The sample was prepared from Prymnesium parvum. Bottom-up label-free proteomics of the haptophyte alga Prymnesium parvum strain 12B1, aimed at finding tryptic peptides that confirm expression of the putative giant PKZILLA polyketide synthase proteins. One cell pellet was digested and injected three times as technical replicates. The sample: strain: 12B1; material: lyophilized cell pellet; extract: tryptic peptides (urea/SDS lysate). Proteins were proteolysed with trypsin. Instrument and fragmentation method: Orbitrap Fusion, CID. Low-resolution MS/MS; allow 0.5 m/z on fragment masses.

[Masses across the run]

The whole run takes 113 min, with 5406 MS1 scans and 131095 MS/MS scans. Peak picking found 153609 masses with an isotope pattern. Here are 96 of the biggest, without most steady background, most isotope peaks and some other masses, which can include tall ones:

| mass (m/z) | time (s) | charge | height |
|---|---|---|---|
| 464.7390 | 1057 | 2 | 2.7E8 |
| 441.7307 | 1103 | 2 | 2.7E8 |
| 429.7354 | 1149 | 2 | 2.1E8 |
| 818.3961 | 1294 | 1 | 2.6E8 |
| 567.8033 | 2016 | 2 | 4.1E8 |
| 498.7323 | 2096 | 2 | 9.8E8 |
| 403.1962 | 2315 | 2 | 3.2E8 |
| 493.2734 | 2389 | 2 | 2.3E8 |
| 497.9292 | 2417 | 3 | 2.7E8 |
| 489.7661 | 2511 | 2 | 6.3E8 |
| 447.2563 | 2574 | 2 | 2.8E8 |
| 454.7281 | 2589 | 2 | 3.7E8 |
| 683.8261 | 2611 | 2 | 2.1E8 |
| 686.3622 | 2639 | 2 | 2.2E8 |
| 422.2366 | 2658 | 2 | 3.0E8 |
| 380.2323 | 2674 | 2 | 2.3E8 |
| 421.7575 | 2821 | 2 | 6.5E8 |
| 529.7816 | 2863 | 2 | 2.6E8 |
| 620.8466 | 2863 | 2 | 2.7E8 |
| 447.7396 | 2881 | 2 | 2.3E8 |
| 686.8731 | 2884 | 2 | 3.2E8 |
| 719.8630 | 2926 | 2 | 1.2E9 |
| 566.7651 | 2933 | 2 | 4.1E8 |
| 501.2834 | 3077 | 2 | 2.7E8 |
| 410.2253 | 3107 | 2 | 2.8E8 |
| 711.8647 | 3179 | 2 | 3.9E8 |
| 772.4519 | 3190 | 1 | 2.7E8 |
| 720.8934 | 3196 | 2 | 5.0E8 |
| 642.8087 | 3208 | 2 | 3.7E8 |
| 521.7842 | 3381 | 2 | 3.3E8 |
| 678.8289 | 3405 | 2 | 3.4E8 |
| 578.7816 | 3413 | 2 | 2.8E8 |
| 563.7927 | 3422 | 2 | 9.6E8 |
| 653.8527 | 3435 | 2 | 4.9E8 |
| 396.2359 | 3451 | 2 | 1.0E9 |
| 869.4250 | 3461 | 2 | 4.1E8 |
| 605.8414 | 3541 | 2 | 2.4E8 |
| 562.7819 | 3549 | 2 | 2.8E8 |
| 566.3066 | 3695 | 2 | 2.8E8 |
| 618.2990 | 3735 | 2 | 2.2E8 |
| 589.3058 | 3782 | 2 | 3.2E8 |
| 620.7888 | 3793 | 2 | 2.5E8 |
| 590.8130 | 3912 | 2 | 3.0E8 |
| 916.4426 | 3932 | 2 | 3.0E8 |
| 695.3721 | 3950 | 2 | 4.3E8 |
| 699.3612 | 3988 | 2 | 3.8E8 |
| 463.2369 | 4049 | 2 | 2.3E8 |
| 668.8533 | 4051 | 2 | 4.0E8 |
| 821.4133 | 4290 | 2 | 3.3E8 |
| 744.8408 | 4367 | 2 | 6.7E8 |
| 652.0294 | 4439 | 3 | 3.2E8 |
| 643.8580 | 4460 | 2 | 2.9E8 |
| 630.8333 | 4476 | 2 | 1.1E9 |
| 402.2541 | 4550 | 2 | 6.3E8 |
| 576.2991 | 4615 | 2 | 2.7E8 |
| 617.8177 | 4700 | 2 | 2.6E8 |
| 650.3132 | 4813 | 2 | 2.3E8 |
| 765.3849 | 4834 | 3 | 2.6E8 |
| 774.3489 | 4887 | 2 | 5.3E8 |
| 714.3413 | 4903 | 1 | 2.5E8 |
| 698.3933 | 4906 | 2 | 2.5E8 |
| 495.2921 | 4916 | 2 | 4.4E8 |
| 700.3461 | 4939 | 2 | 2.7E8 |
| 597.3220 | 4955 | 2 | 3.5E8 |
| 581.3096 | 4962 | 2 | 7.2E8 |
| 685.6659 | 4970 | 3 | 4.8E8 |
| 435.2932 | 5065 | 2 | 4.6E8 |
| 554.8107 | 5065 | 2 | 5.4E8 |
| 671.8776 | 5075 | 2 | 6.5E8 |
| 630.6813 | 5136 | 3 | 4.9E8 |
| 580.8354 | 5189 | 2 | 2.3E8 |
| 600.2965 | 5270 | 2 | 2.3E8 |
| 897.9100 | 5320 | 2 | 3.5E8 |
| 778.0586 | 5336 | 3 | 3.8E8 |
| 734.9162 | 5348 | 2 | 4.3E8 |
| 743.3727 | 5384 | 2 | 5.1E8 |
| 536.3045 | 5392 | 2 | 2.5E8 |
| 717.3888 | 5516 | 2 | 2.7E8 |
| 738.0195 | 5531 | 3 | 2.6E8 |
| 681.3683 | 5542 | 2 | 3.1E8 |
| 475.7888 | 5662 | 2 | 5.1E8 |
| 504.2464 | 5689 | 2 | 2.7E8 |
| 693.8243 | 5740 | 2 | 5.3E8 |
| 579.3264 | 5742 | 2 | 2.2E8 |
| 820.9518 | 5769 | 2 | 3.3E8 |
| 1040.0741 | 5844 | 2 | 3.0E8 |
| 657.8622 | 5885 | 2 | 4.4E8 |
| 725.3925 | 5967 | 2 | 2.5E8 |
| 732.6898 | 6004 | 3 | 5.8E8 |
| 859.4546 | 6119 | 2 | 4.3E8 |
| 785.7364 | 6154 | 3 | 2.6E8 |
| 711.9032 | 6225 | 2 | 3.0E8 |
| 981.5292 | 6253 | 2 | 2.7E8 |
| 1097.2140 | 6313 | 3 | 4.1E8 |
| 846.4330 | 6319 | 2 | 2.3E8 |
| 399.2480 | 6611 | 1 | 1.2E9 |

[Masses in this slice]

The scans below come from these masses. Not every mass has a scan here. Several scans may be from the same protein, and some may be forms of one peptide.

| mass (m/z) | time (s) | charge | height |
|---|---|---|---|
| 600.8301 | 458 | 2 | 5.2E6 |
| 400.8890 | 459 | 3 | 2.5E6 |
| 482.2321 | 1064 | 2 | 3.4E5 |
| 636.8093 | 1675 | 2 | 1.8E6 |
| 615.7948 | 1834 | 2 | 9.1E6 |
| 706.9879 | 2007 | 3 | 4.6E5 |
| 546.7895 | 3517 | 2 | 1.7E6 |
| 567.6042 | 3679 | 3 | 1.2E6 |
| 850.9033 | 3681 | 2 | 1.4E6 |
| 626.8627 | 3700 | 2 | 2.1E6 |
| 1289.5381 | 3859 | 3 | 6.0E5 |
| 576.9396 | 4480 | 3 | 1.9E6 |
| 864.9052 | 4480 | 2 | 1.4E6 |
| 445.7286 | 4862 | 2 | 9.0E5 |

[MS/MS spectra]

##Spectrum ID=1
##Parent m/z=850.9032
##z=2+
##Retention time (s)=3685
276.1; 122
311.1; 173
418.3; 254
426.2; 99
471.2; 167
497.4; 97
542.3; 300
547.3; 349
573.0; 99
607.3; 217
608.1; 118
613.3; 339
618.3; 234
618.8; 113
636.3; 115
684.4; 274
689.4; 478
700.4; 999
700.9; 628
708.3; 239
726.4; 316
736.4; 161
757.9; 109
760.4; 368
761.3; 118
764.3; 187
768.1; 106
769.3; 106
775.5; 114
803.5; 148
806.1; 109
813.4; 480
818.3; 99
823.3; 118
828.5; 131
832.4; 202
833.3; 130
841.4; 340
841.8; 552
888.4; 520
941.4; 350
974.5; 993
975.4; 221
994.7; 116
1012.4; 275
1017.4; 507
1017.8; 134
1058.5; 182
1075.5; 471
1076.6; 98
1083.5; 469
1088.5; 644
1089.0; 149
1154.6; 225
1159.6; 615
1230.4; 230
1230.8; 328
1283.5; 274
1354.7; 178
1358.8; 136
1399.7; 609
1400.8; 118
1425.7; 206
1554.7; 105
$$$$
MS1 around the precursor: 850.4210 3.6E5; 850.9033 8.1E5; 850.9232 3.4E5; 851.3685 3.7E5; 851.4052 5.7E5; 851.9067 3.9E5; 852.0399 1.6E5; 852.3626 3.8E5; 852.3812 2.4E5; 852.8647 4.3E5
Matched peaks: 276.1 = y2, 418.3 = y4, 547.3 = y5, 618.3 = y6, 689.4 = y7, 760.4 = y8, 888.4 = y9, 1017.4 = y10, 1088.5 = y11, 1159.6 = y12, 1230.8 = y13, 1358.8 = y14, 471.2 = b5, 542.3 = b6, 613.3 = b7, 684.4 = b8, 813.4 = b9, 941.4 = b10, 1012.4 = b11, 1083.5 = b12, 1154.6 = b13, 1283.5 = b14, 1354.7 = b15, 1425.7 = b16, 1554.7 = b17, 841.8 = prec-H2O^2, 761.3 = y8 iso1
Leading candidate: AAAEQAAAEQAAAEAAEK [99%]
Source protein: Rab-GAP TBC domain-containing protein (AB1Y20_022268, A0AB34JGK5)

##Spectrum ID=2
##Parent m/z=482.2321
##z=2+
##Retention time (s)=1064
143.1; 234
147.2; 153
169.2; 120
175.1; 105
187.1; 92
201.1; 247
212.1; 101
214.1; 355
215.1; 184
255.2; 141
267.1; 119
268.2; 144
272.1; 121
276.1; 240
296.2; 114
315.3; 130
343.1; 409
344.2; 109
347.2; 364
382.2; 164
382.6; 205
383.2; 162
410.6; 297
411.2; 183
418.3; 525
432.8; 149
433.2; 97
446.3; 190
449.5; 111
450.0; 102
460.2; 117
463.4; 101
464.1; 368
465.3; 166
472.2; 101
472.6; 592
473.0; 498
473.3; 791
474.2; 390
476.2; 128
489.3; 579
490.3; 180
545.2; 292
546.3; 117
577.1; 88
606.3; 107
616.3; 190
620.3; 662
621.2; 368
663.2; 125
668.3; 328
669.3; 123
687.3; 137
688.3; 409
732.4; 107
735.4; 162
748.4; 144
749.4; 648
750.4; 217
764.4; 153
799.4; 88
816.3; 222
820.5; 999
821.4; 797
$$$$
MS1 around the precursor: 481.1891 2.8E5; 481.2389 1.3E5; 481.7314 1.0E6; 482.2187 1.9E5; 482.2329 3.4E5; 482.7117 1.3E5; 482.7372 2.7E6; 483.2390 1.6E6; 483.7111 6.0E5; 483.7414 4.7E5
Matched peaks: 147.2 = y1, 276.1 = y2, 347.2 = y3, 418.3 = y4, 489.3 = y5, 620.3 = y6, 749.4 = y7, 820.5 = y8, 143.1 = b2, 214.1 = b3, 343.1 = b4, 545.2 = b6, 616.3 = b7, 687.3 = b8, 816.3 = b9, 732.4 = y7-NH3, 446.3 = y9^2 or a5, 472.6 = prec-H2O^2, 490.3 = y5 iso1, 546.3 = b6 iso1, 750.4 = y7 iso1
Leading candidate: AAAEMAAAEK selected as M+1 [99%]
Source protein: Rab-GAP TBC domain-containing protein (AB1Y20_022268, A0AB34JGK5)

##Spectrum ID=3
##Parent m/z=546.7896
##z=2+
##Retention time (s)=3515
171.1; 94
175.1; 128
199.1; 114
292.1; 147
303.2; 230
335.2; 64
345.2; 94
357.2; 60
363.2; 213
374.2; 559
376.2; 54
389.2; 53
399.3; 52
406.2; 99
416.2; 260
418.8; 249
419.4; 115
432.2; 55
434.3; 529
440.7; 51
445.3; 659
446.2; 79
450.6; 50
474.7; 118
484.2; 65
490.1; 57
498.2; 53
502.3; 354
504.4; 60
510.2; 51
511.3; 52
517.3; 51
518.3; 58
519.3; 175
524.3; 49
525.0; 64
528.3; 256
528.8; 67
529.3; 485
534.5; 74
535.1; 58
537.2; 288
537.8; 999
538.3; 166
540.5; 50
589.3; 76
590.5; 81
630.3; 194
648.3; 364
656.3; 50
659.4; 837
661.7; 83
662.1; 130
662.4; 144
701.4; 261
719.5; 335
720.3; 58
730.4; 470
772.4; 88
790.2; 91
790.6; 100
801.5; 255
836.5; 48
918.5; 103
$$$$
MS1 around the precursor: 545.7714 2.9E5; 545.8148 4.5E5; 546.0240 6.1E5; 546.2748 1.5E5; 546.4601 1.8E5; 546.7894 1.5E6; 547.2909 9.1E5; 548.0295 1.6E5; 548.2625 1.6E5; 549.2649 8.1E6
Matched peaks: 175.1 = y1, 303.2 = y2, 374.2 = y3, 445.3 = y4, 659.4 = y6, 730.4 = y7, 801.5 = y8, 474.7 = y9^2, 292.1 = b3, 363.2 = b4, 434.3 = b5, 648.3 = b7, 719.5 = b8, 918.5 = b10, 357.2 = y3-NH3, 528.3 = y5-H2O, 345.2 = b4-H2O, 416.2 = b5-H2O, 630.3 = b7-H2O, 701.4 = b8-H2O, 772.4 = b9-H2O, 335.2 = a4, 406.2 = a5, 519.3 = a6, 529.3 = b6-H2O or y5-NH3, 537.8 = prec-H2O^2, 446.2 = y4 iso1, 720.3 = b8 iso1
Leading candidate: SGFAALTAAQR [98%]
Source protein: Rab-GAP TBC domain-containing protein (AB1Y20_022268, A0AB34JGK5)

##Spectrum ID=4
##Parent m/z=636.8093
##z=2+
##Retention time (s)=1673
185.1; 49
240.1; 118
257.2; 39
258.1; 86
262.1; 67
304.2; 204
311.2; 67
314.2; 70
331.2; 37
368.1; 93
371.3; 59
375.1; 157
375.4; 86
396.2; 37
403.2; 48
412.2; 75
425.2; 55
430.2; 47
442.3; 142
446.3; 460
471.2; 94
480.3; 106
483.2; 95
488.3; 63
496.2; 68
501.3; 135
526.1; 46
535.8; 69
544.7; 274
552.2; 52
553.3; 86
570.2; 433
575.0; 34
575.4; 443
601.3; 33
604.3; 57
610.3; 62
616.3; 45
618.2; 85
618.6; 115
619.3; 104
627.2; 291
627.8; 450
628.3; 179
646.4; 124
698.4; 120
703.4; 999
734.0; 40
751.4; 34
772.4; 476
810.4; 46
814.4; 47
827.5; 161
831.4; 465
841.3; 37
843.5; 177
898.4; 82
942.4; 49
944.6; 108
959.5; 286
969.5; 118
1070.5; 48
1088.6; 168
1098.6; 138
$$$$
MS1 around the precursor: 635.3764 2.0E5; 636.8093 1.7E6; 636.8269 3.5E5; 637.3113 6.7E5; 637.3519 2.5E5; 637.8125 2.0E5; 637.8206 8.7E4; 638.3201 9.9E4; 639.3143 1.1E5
Matched peaks: 304.2 = y2, 375.1 = y3, 446.3 = y4, 575.4 = y5, 646.4 = y6, 703.4 = y7, 831.4 = y8, 959.5 = y9, 480.3 = y9^2, 1088.6 = y10, 544.7 = y10^2, 601.3 = y11^2, 185.1 = b2, 314.2 = b3, 442.3 = b4, 570.2 = b5, 627.2 = b6, 698.4 = b7, 827.5 = b8, 898.4 = b9, 969.5 = b10, 1098.6 = b11, 814.4 = y8-NH3, 942.4 = y9-NH3, 425.2 = b4-NH3, 553.3 = b5-NH3, 610.3 = b6-NH3, 810.4 = b8-NH3, 627.8 = prec-H2O^2
Leading candidate: ALEQQGAEAAER [99%]
Source protein: Rab-GAP TBC domain-containing protein (AB1Y20_022268, A0AB34JGK5)

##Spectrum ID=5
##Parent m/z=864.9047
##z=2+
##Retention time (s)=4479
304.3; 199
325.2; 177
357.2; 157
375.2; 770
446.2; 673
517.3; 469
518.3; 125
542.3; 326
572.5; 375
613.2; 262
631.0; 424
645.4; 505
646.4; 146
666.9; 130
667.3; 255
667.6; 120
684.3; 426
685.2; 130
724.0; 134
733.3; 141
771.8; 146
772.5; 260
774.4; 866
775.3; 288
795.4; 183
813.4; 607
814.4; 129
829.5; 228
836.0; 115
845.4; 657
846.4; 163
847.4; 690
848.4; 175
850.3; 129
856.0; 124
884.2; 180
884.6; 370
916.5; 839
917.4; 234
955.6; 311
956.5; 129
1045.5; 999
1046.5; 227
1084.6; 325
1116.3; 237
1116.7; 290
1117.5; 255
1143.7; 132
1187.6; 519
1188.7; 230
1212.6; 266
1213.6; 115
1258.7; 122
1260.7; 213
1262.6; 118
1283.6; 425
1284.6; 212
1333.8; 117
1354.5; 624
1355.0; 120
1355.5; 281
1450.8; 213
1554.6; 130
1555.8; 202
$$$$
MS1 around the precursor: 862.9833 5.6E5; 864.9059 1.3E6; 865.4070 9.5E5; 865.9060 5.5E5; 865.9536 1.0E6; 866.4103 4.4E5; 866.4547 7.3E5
Matched peaks: 304.3 = y2, 375.2 = y3, 446.2 = y4, 517.3 = y5, 645.4 = y6, 774.4 = y7, 845.4 = y8, 916.5 = y9, 1045.5 = y10, 1116.7 = y11, 1187.6 = y12, 1258.7 = y13, 829.5 = y17^2, 542.3 = b6, 613.2 = b7, 684.3 = b8, 813.4 = b9, 884.6 = b10, 1084.6 = b12, 1212.6 = b13, 1283.6 = b14, 1354.5 = b15, 357.2 = y3-H2O, 325.2 = b4-H2O, 667.3 = b8-NH3, 795.4 = b9-H2O, 856.0 = prec-H2O^2, 518.3 = y5 iso1, 646.4 = y6 iso1, 685.2 = b8 iso1, 775.3 = y7 iso1, 814.4 = b9 iso1, 846.4 = y8 iso1, 917.4 = y9 iso1, 1046.5 = y10 iso1, 1117.5 = y11 iso1, 1188.7 = y12 iso1, 1213.6 = b13 iso1, 1284.6 = b14 iso1
Leading candidate: AAAEQAAAEAAEQAAAER [99%]
Source protein: Rab-GAP TBC domain-containing protein (AB1Y20_022268, A0AB34JGK5)

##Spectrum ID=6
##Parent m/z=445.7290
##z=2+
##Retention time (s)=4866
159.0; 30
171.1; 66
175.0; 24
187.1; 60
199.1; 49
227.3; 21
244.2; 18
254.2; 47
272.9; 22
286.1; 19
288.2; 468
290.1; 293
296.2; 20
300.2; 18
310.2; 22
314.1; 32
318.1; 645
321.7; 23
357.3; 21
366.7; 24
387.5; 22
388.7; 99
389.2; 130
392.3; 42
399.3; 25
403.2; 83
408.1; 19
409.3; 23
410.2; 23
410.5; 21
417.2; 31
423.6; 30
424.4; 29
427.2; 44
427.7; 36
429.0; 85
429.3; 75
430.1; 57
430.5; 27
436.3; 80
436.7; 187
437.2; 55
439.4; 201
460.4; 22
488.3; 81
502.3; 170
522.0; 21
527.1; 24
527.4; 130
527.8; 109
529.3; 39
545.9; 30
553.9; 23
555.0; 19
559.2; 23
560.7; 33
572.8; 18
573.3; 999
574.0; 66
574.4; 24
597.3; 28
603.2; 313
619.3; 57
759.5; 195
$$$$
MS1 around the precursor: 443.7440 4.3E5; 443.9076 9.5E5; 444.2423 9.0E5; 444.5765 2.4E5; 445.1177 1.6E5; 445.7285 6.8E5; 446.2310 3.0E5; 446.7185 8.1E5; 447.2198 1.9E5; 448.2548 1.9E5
Matched peaks: 175.0 = y1, 288.2 = y2, 403.2 = y3, 502.3 = y4, 573.3 = y5, 759.5 = y6, 318.1 = b2, 389.2 = b3, 488.3 = b4, 603.2 = b5, 300.2 = b2-H2O, 290.1 = a2, 436.7 = prec-H2O^2, 159.0 = immonium W
Leading candidate: MWAVDLR [99%]
Source protein: Rab-GAP TBC domain-containing protein (AB1Y20_022268, A0AB34JGK5)

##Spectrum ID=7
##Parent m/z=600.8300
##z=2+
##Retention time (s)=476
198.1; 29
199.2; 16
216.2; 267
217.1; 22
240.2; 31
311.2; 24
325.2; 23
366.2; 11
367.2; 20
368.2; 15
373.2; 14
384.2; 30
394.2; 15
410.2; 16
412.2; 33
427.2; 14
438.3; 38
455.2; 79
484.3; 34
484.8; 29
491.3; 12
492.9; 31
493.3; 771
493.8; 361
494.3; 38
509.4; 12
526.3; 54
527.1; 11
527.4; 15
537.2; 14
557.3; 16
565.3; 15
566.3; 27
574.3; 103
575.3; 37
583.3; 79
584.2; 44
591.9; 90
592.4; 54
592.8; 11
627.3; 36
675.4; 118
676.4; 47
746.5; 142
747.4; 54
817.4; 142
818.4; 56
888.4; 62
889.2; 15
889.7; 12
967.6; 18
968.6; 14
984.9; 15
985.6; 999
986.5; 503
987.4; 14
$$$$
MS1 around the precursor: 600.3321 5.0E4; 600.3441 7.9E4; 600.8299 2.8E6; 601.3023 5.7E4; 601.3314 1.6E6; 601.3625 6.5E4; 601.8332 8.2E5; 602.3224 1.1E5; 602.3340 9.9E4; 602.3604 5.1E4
Matched peaks: 746.5 = y7, 817.4 = y8, 888.4 = y9, 384.2 = b5, 455.2 = b6, 584.2 = b7, 367.2 = b5-NH3, 566.3 = b7-H2O, 591.9 = prec-H2O^2, 747.4 = y7 iso1, 818.4 = y8 iso1, 889.2 = y9 iso1
Leading candidate: AAAVAAEKAAAEK [90%]
Source protein: Rab-GAP TBC domain-containing protein (AB1Y20_022268, A0AB34JGK5)

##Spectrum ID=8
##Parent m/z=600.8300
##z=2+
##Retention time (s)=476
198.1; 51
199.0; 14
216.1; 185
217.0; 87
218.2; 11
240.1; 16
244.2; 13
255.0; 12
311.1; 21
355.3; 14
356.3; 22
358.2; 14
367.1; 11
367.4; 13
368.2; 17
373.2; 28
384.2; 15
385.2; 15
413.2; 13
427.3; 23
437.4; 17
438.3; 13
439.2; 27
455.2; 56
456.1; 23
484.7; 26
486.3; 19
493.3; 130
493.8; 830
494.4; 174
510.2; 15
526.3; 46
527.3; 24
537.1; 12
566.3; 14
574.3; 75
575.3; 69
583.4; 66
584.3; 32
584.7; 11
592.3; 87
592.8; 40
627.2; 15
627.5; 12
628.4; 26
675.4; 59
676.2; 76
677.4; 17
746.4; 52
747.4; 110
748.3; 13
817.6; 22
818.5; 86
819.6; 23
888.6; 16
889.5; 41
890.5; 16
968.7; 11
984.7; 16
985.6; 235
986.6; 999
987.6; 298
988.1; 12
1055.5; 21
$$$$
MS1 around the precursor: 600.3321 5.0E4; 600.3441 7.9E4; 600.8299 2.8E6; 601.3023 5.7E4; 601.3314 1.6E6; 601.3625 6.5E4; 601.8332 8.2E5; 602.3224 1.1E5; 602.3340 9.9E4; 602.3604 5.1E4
The same precursor as scan 7 and at about the same time. Shared peaks include that scan's b6, y7 and y8.
Matched peaks: 746.4 = y7, 817.6 = y8, 493.8 = y10^2, 455.2 = b6, 356.3 = a5, 427.3 = a6, 456.1 = b6 iso1
Leading candidate: AAAVAAEKAAAEK [80%]
Source protein: Rab-GAP TBC domain-containing protein (AB1Y20_022268, A0AB34JGK5), if the peptide is right

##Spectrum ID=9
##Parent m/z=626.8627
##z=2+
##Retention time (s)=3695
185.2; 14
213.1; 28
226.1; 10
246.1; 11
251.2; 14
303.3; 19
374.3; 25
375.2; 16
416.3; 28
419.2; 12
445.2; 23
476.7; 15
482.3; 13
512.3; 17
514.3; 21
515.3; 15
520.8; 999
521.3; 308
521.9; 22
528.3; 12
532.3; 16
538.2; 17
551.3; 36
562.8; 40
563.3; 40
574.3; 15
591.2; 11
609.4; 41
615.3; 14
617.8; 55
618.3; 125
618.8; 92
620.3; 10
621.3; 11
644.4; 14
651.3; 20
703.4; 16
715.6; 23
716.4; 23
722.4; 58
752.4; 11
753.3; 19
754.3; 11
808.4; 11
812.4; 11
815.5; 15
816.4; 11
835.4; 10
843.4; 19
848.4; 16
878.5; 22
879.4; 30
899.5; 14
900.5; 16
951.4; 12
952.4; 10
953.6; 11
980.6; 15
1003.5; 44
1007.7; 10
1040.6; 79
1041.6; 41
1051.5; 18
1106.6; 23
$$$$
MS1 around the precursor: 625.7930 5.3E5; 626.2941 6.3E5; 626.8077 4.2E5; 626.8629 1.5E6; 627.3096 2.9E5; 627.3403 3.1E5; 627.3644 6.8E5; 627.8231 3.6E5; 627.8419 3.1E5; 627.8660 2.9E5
Matched peaks: 374.3 = y3, 445.2 = y4, 1040.6 = y9, 520.8 = y9^2, 213.1 = b2, 551.3 = b5, 879.4 = b8, 1106.6 = b10, 617.8 = prec-H2O^2, 618.8 = prec-NH3^2, 1041.6 = y9 iso1
Leading candidate: VLPQLQEAQVK [99%]
Source protein: Rab-GAP TBC domain-containing protein (AB1Y20_022268, A0AB34JGK5)

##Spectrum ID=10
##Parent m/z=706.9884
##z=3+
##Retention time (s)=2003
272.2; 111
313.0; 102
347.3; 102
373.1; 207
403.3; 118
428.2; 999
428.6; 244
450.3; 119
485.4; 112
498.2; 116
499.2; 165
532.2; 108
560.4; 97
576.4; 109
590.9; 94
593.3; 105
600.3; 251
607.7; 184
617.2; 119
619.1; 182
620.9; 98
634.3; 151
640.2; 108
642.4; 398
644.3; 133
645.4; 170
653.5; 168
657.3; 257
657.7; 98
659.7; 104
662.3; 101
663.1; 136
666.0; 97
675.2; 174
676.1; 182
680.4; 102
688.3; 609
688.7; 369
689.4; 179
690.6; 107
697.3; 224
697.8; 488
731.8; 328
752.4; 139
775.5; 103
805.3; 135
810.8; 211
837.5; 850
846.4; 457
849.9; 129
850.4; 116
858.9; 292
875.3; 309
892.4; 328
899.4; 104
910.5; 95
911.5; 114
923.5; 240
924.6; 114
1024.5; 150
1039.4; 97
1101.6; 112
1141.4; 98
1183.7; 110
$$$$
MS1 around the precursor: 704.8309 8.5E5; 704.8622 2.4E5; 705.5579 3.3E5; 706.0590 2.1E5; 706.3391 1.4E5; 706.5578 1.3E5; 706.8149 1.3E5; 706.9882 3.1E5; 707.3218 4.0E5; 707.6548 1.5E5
Matched peaks: 428.2 = y4, 499.2 = y5, 600.3 = y6, 657.3 = y7, 899.4 = y9, 450.3 = y9^2, 858.9 = y18^2, 923.5 = y19^2, 1024.5 = y21^2, 634.3 = b7, 675.2 = b14^2, 731.8 = b15^2, 810.8 = b17^2, 846.4 = b18^2, 752.4 = y8-H2O, 837.5 = b18-H2O^2
Leading candidate: AAMESGSSSSHTSELGTAPPSK [90%]
Source protein: Rab-GAP TBC domain-containing protein (AB1Y20_022268, A0AB34JGK5)

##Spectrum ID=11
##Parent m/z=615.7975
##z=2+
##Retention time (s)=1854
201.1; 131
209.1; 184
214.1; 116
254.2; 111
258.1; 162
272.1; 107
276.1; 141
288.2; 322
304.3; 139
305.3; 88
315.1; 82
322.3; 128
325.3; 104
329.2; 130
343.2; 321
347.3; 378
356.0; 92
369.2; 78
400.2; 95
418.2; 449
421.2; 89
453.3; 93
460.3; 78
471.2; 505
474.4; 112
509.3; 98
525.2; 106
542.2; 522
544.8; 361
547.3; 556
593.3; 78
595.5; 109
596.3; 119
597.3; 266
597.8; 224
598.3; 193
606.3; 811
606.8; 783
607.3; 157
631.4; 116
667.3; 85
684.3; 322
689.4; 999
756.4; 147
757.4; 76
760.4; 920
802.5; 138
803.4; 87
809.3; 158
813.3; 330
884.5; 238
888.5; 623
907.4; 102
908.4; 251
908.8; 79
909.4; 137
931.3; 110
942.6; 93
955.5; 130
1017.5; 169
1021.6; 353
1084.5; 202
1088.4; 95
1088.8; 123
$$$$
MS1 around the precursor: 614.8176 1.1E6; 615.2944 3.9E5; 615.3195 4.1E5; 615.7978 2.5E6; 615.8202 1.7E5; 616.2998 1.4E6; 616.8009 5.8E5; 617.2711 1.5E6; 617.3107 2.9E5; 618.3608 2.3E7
Compared with scan 1, the neutral mass is about 470.21 Da lighter. Shared peaks include scan 1's b9, y2, y4, y5, y7, y8, y9 and y10. Moved by the same mass: that scan's b15 to 884.5 (b10 here), b16 to 955.5 (b11 here), b17 to 1084.5 (b12 here).
Matched peaks: 276.1 = y2, 347.3 = y3, 418.2 = y4, 547.3 = y5, 689.4 = y7, 760.4 = y8, 888.5 = y9, 1017.5 = y10, 509.3 = y10^2, 544.8 = y11^2, 214.1 = b3, 343.2 = b4, 471.2 = b5, 542.2 = b6, 684.3 = b8, 813.3 = b9, 884.5 = b10, 955.5 = b11, 1084.5 = b12, 329.2 = y3-H2O, 325.3 = b4-H2O, 453.3 = b5-H2O, 525.2 = b6-NH3, 596.3 = b7-NH3, 667.3 = b8-NH3, 315.1 = a4, 606.8 = prec-H2O^2
Leading candidate: AAAEQAAAEAAEK [99%]
Source protein: Rab-GAP TBC domain-containing protein (AB1Y20_022268, A0AB34JGK5)

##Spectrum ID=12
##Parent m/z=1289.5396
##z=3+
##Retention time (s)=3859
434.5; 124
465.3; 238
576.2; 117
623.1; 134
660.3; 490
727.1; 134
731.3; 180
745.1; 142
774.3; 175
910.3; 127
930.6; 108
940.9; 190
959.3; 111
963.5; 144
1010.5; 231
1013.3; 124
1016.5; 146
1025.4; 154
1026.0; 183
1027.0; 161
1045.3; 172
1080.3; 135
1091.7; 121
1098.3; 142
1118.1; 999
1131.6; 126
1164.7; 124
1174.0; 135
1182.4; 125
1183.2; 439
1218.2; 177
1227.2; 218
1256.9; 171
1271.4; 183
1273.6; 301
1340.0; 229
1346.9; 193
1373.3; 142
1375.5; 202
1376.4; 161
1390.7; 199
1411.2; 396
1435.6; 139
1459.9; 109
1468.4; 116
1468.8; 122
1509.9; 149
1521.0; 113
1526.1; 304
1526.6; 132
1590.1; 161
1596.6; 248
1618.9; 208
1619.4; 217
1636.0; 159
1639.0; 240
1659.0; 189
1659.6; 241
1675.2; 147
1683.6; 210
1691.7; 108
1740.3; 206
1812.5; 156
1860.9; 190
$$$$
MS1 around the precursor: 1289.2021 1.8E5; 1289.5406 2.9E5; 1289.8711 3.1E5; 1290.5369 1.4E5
Matched peaks: 660.3 = y6, 731.3 = y14^2, 1025.4 = y19^2, 1118.1 = y21^2, 1182.4 = y22^2, 1218.2 = y23^2, 1340.0 = y25^2, 1375.5 = y26^2, 1411.2 = y27^2, 1468.8 = y28^2, 1526.1 = y29^2, 1590.1 = y30^2, 1618.9 = y31^2, 1683.6 = y32^2, 930.6 = b10, 1045.3 = b11, 1273.6 = y24-H2O^2, 1098.3 = b12-H2O, 959.3 = y9 or b20^2
Leading candidate: EGGGSLEGQDDAADEAEGQTENEDSSEKAEGLPEASEK selected as M+1 [90%]
Source protein: Rab-GAP TBC domain-containing protein (AB1Y20_022268, A0AB34JGK5)

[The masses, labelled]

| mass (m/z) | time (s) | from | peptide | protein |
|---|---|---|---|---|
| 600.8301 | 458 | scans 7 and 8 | AAAVAAEKAAAEK | Rab-GAP TBC domain-containing protein (A0AB34JGK5) |
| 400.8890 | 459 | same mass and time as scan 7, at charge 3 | AAAVAAEKAAAEK | Rab-GAP TBC domain-containing protein (A0AB34JGK5) |
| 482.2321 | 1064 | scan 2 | AAAEMAAAEK selected as M+1 | Rab-GAP TBC domain-containing protein (A0AB34JGK5) |
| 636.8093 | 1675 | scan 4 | ALEQQGAEAAER | Rab-GAP TBC domain-containing protein (A0AB34JGK5) |
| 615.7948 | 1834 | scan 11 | AAAEQAAAEAAEK | Rab-GAP TBC domain-containing protein (A0AB34JGK5) |
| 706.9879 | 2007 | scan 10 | AAMESGSSSSHTSELGTAPPSK | Rab-GAP TBC domain-containing protein (A0AB34JGK5) |
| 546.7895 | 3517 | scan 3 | SGFAALTAAQR | Rab-GAP TBC domain-containing protein (A0AB34JGK5) |
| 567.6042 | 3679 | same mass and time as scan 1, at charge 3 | AAAEQAAAEQAAAEAAEK | Rab-GAP TBC domain-containing protein (A0AB34JGK5) |
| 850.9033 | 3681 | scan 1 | AAAEQAAAEQAAAEAAEK | Rab-GAP TBC domain-containing protein (A0AB34JGK5) |
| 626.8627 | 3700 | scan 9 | VLPQLQEAQVK | Rab-GAP TBC domain-containing protein (A0AB34JGK5) |
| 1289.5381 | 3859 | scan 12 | EGGGSLEGQDDAADEAEGQTENEDSSEKAEGLPEASEK selected as M+1 | Rab-GAP TBC domain-containing protein (A0AB34JGK5) |
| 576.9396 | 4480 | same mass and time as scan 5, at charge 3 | AAAEQAAAEAAEQAAAER | Rab-GAP TBC domain-containing protein (A0AB34JGK5) |
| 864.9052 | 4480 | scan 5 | AAAEQAAAEAAEQAAAER | Rab-GAP TBC domain-containing protein (A0AB34JGK5) |
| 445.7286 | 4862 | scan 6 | MWAVDLR | Rab-GAP TBC domain-containing protein (A0AB34JGK5) |

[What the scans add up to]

- Scans 1, 2, 3, 4, 5, 6, 7, 9, 10, 11 and 12: 11 peptides of Rab-GAP TBC domain-containing protein (AB1Y20_022268, A0AB34JGK5). These scans cover residues 53-90, 170-179, 193-205, 289-306, 497-509, 587-604, 625-646, 668-679, 939-949, 1263-1269 and 1356-1366 of its 1423 residues. Scan 8 may belong here too.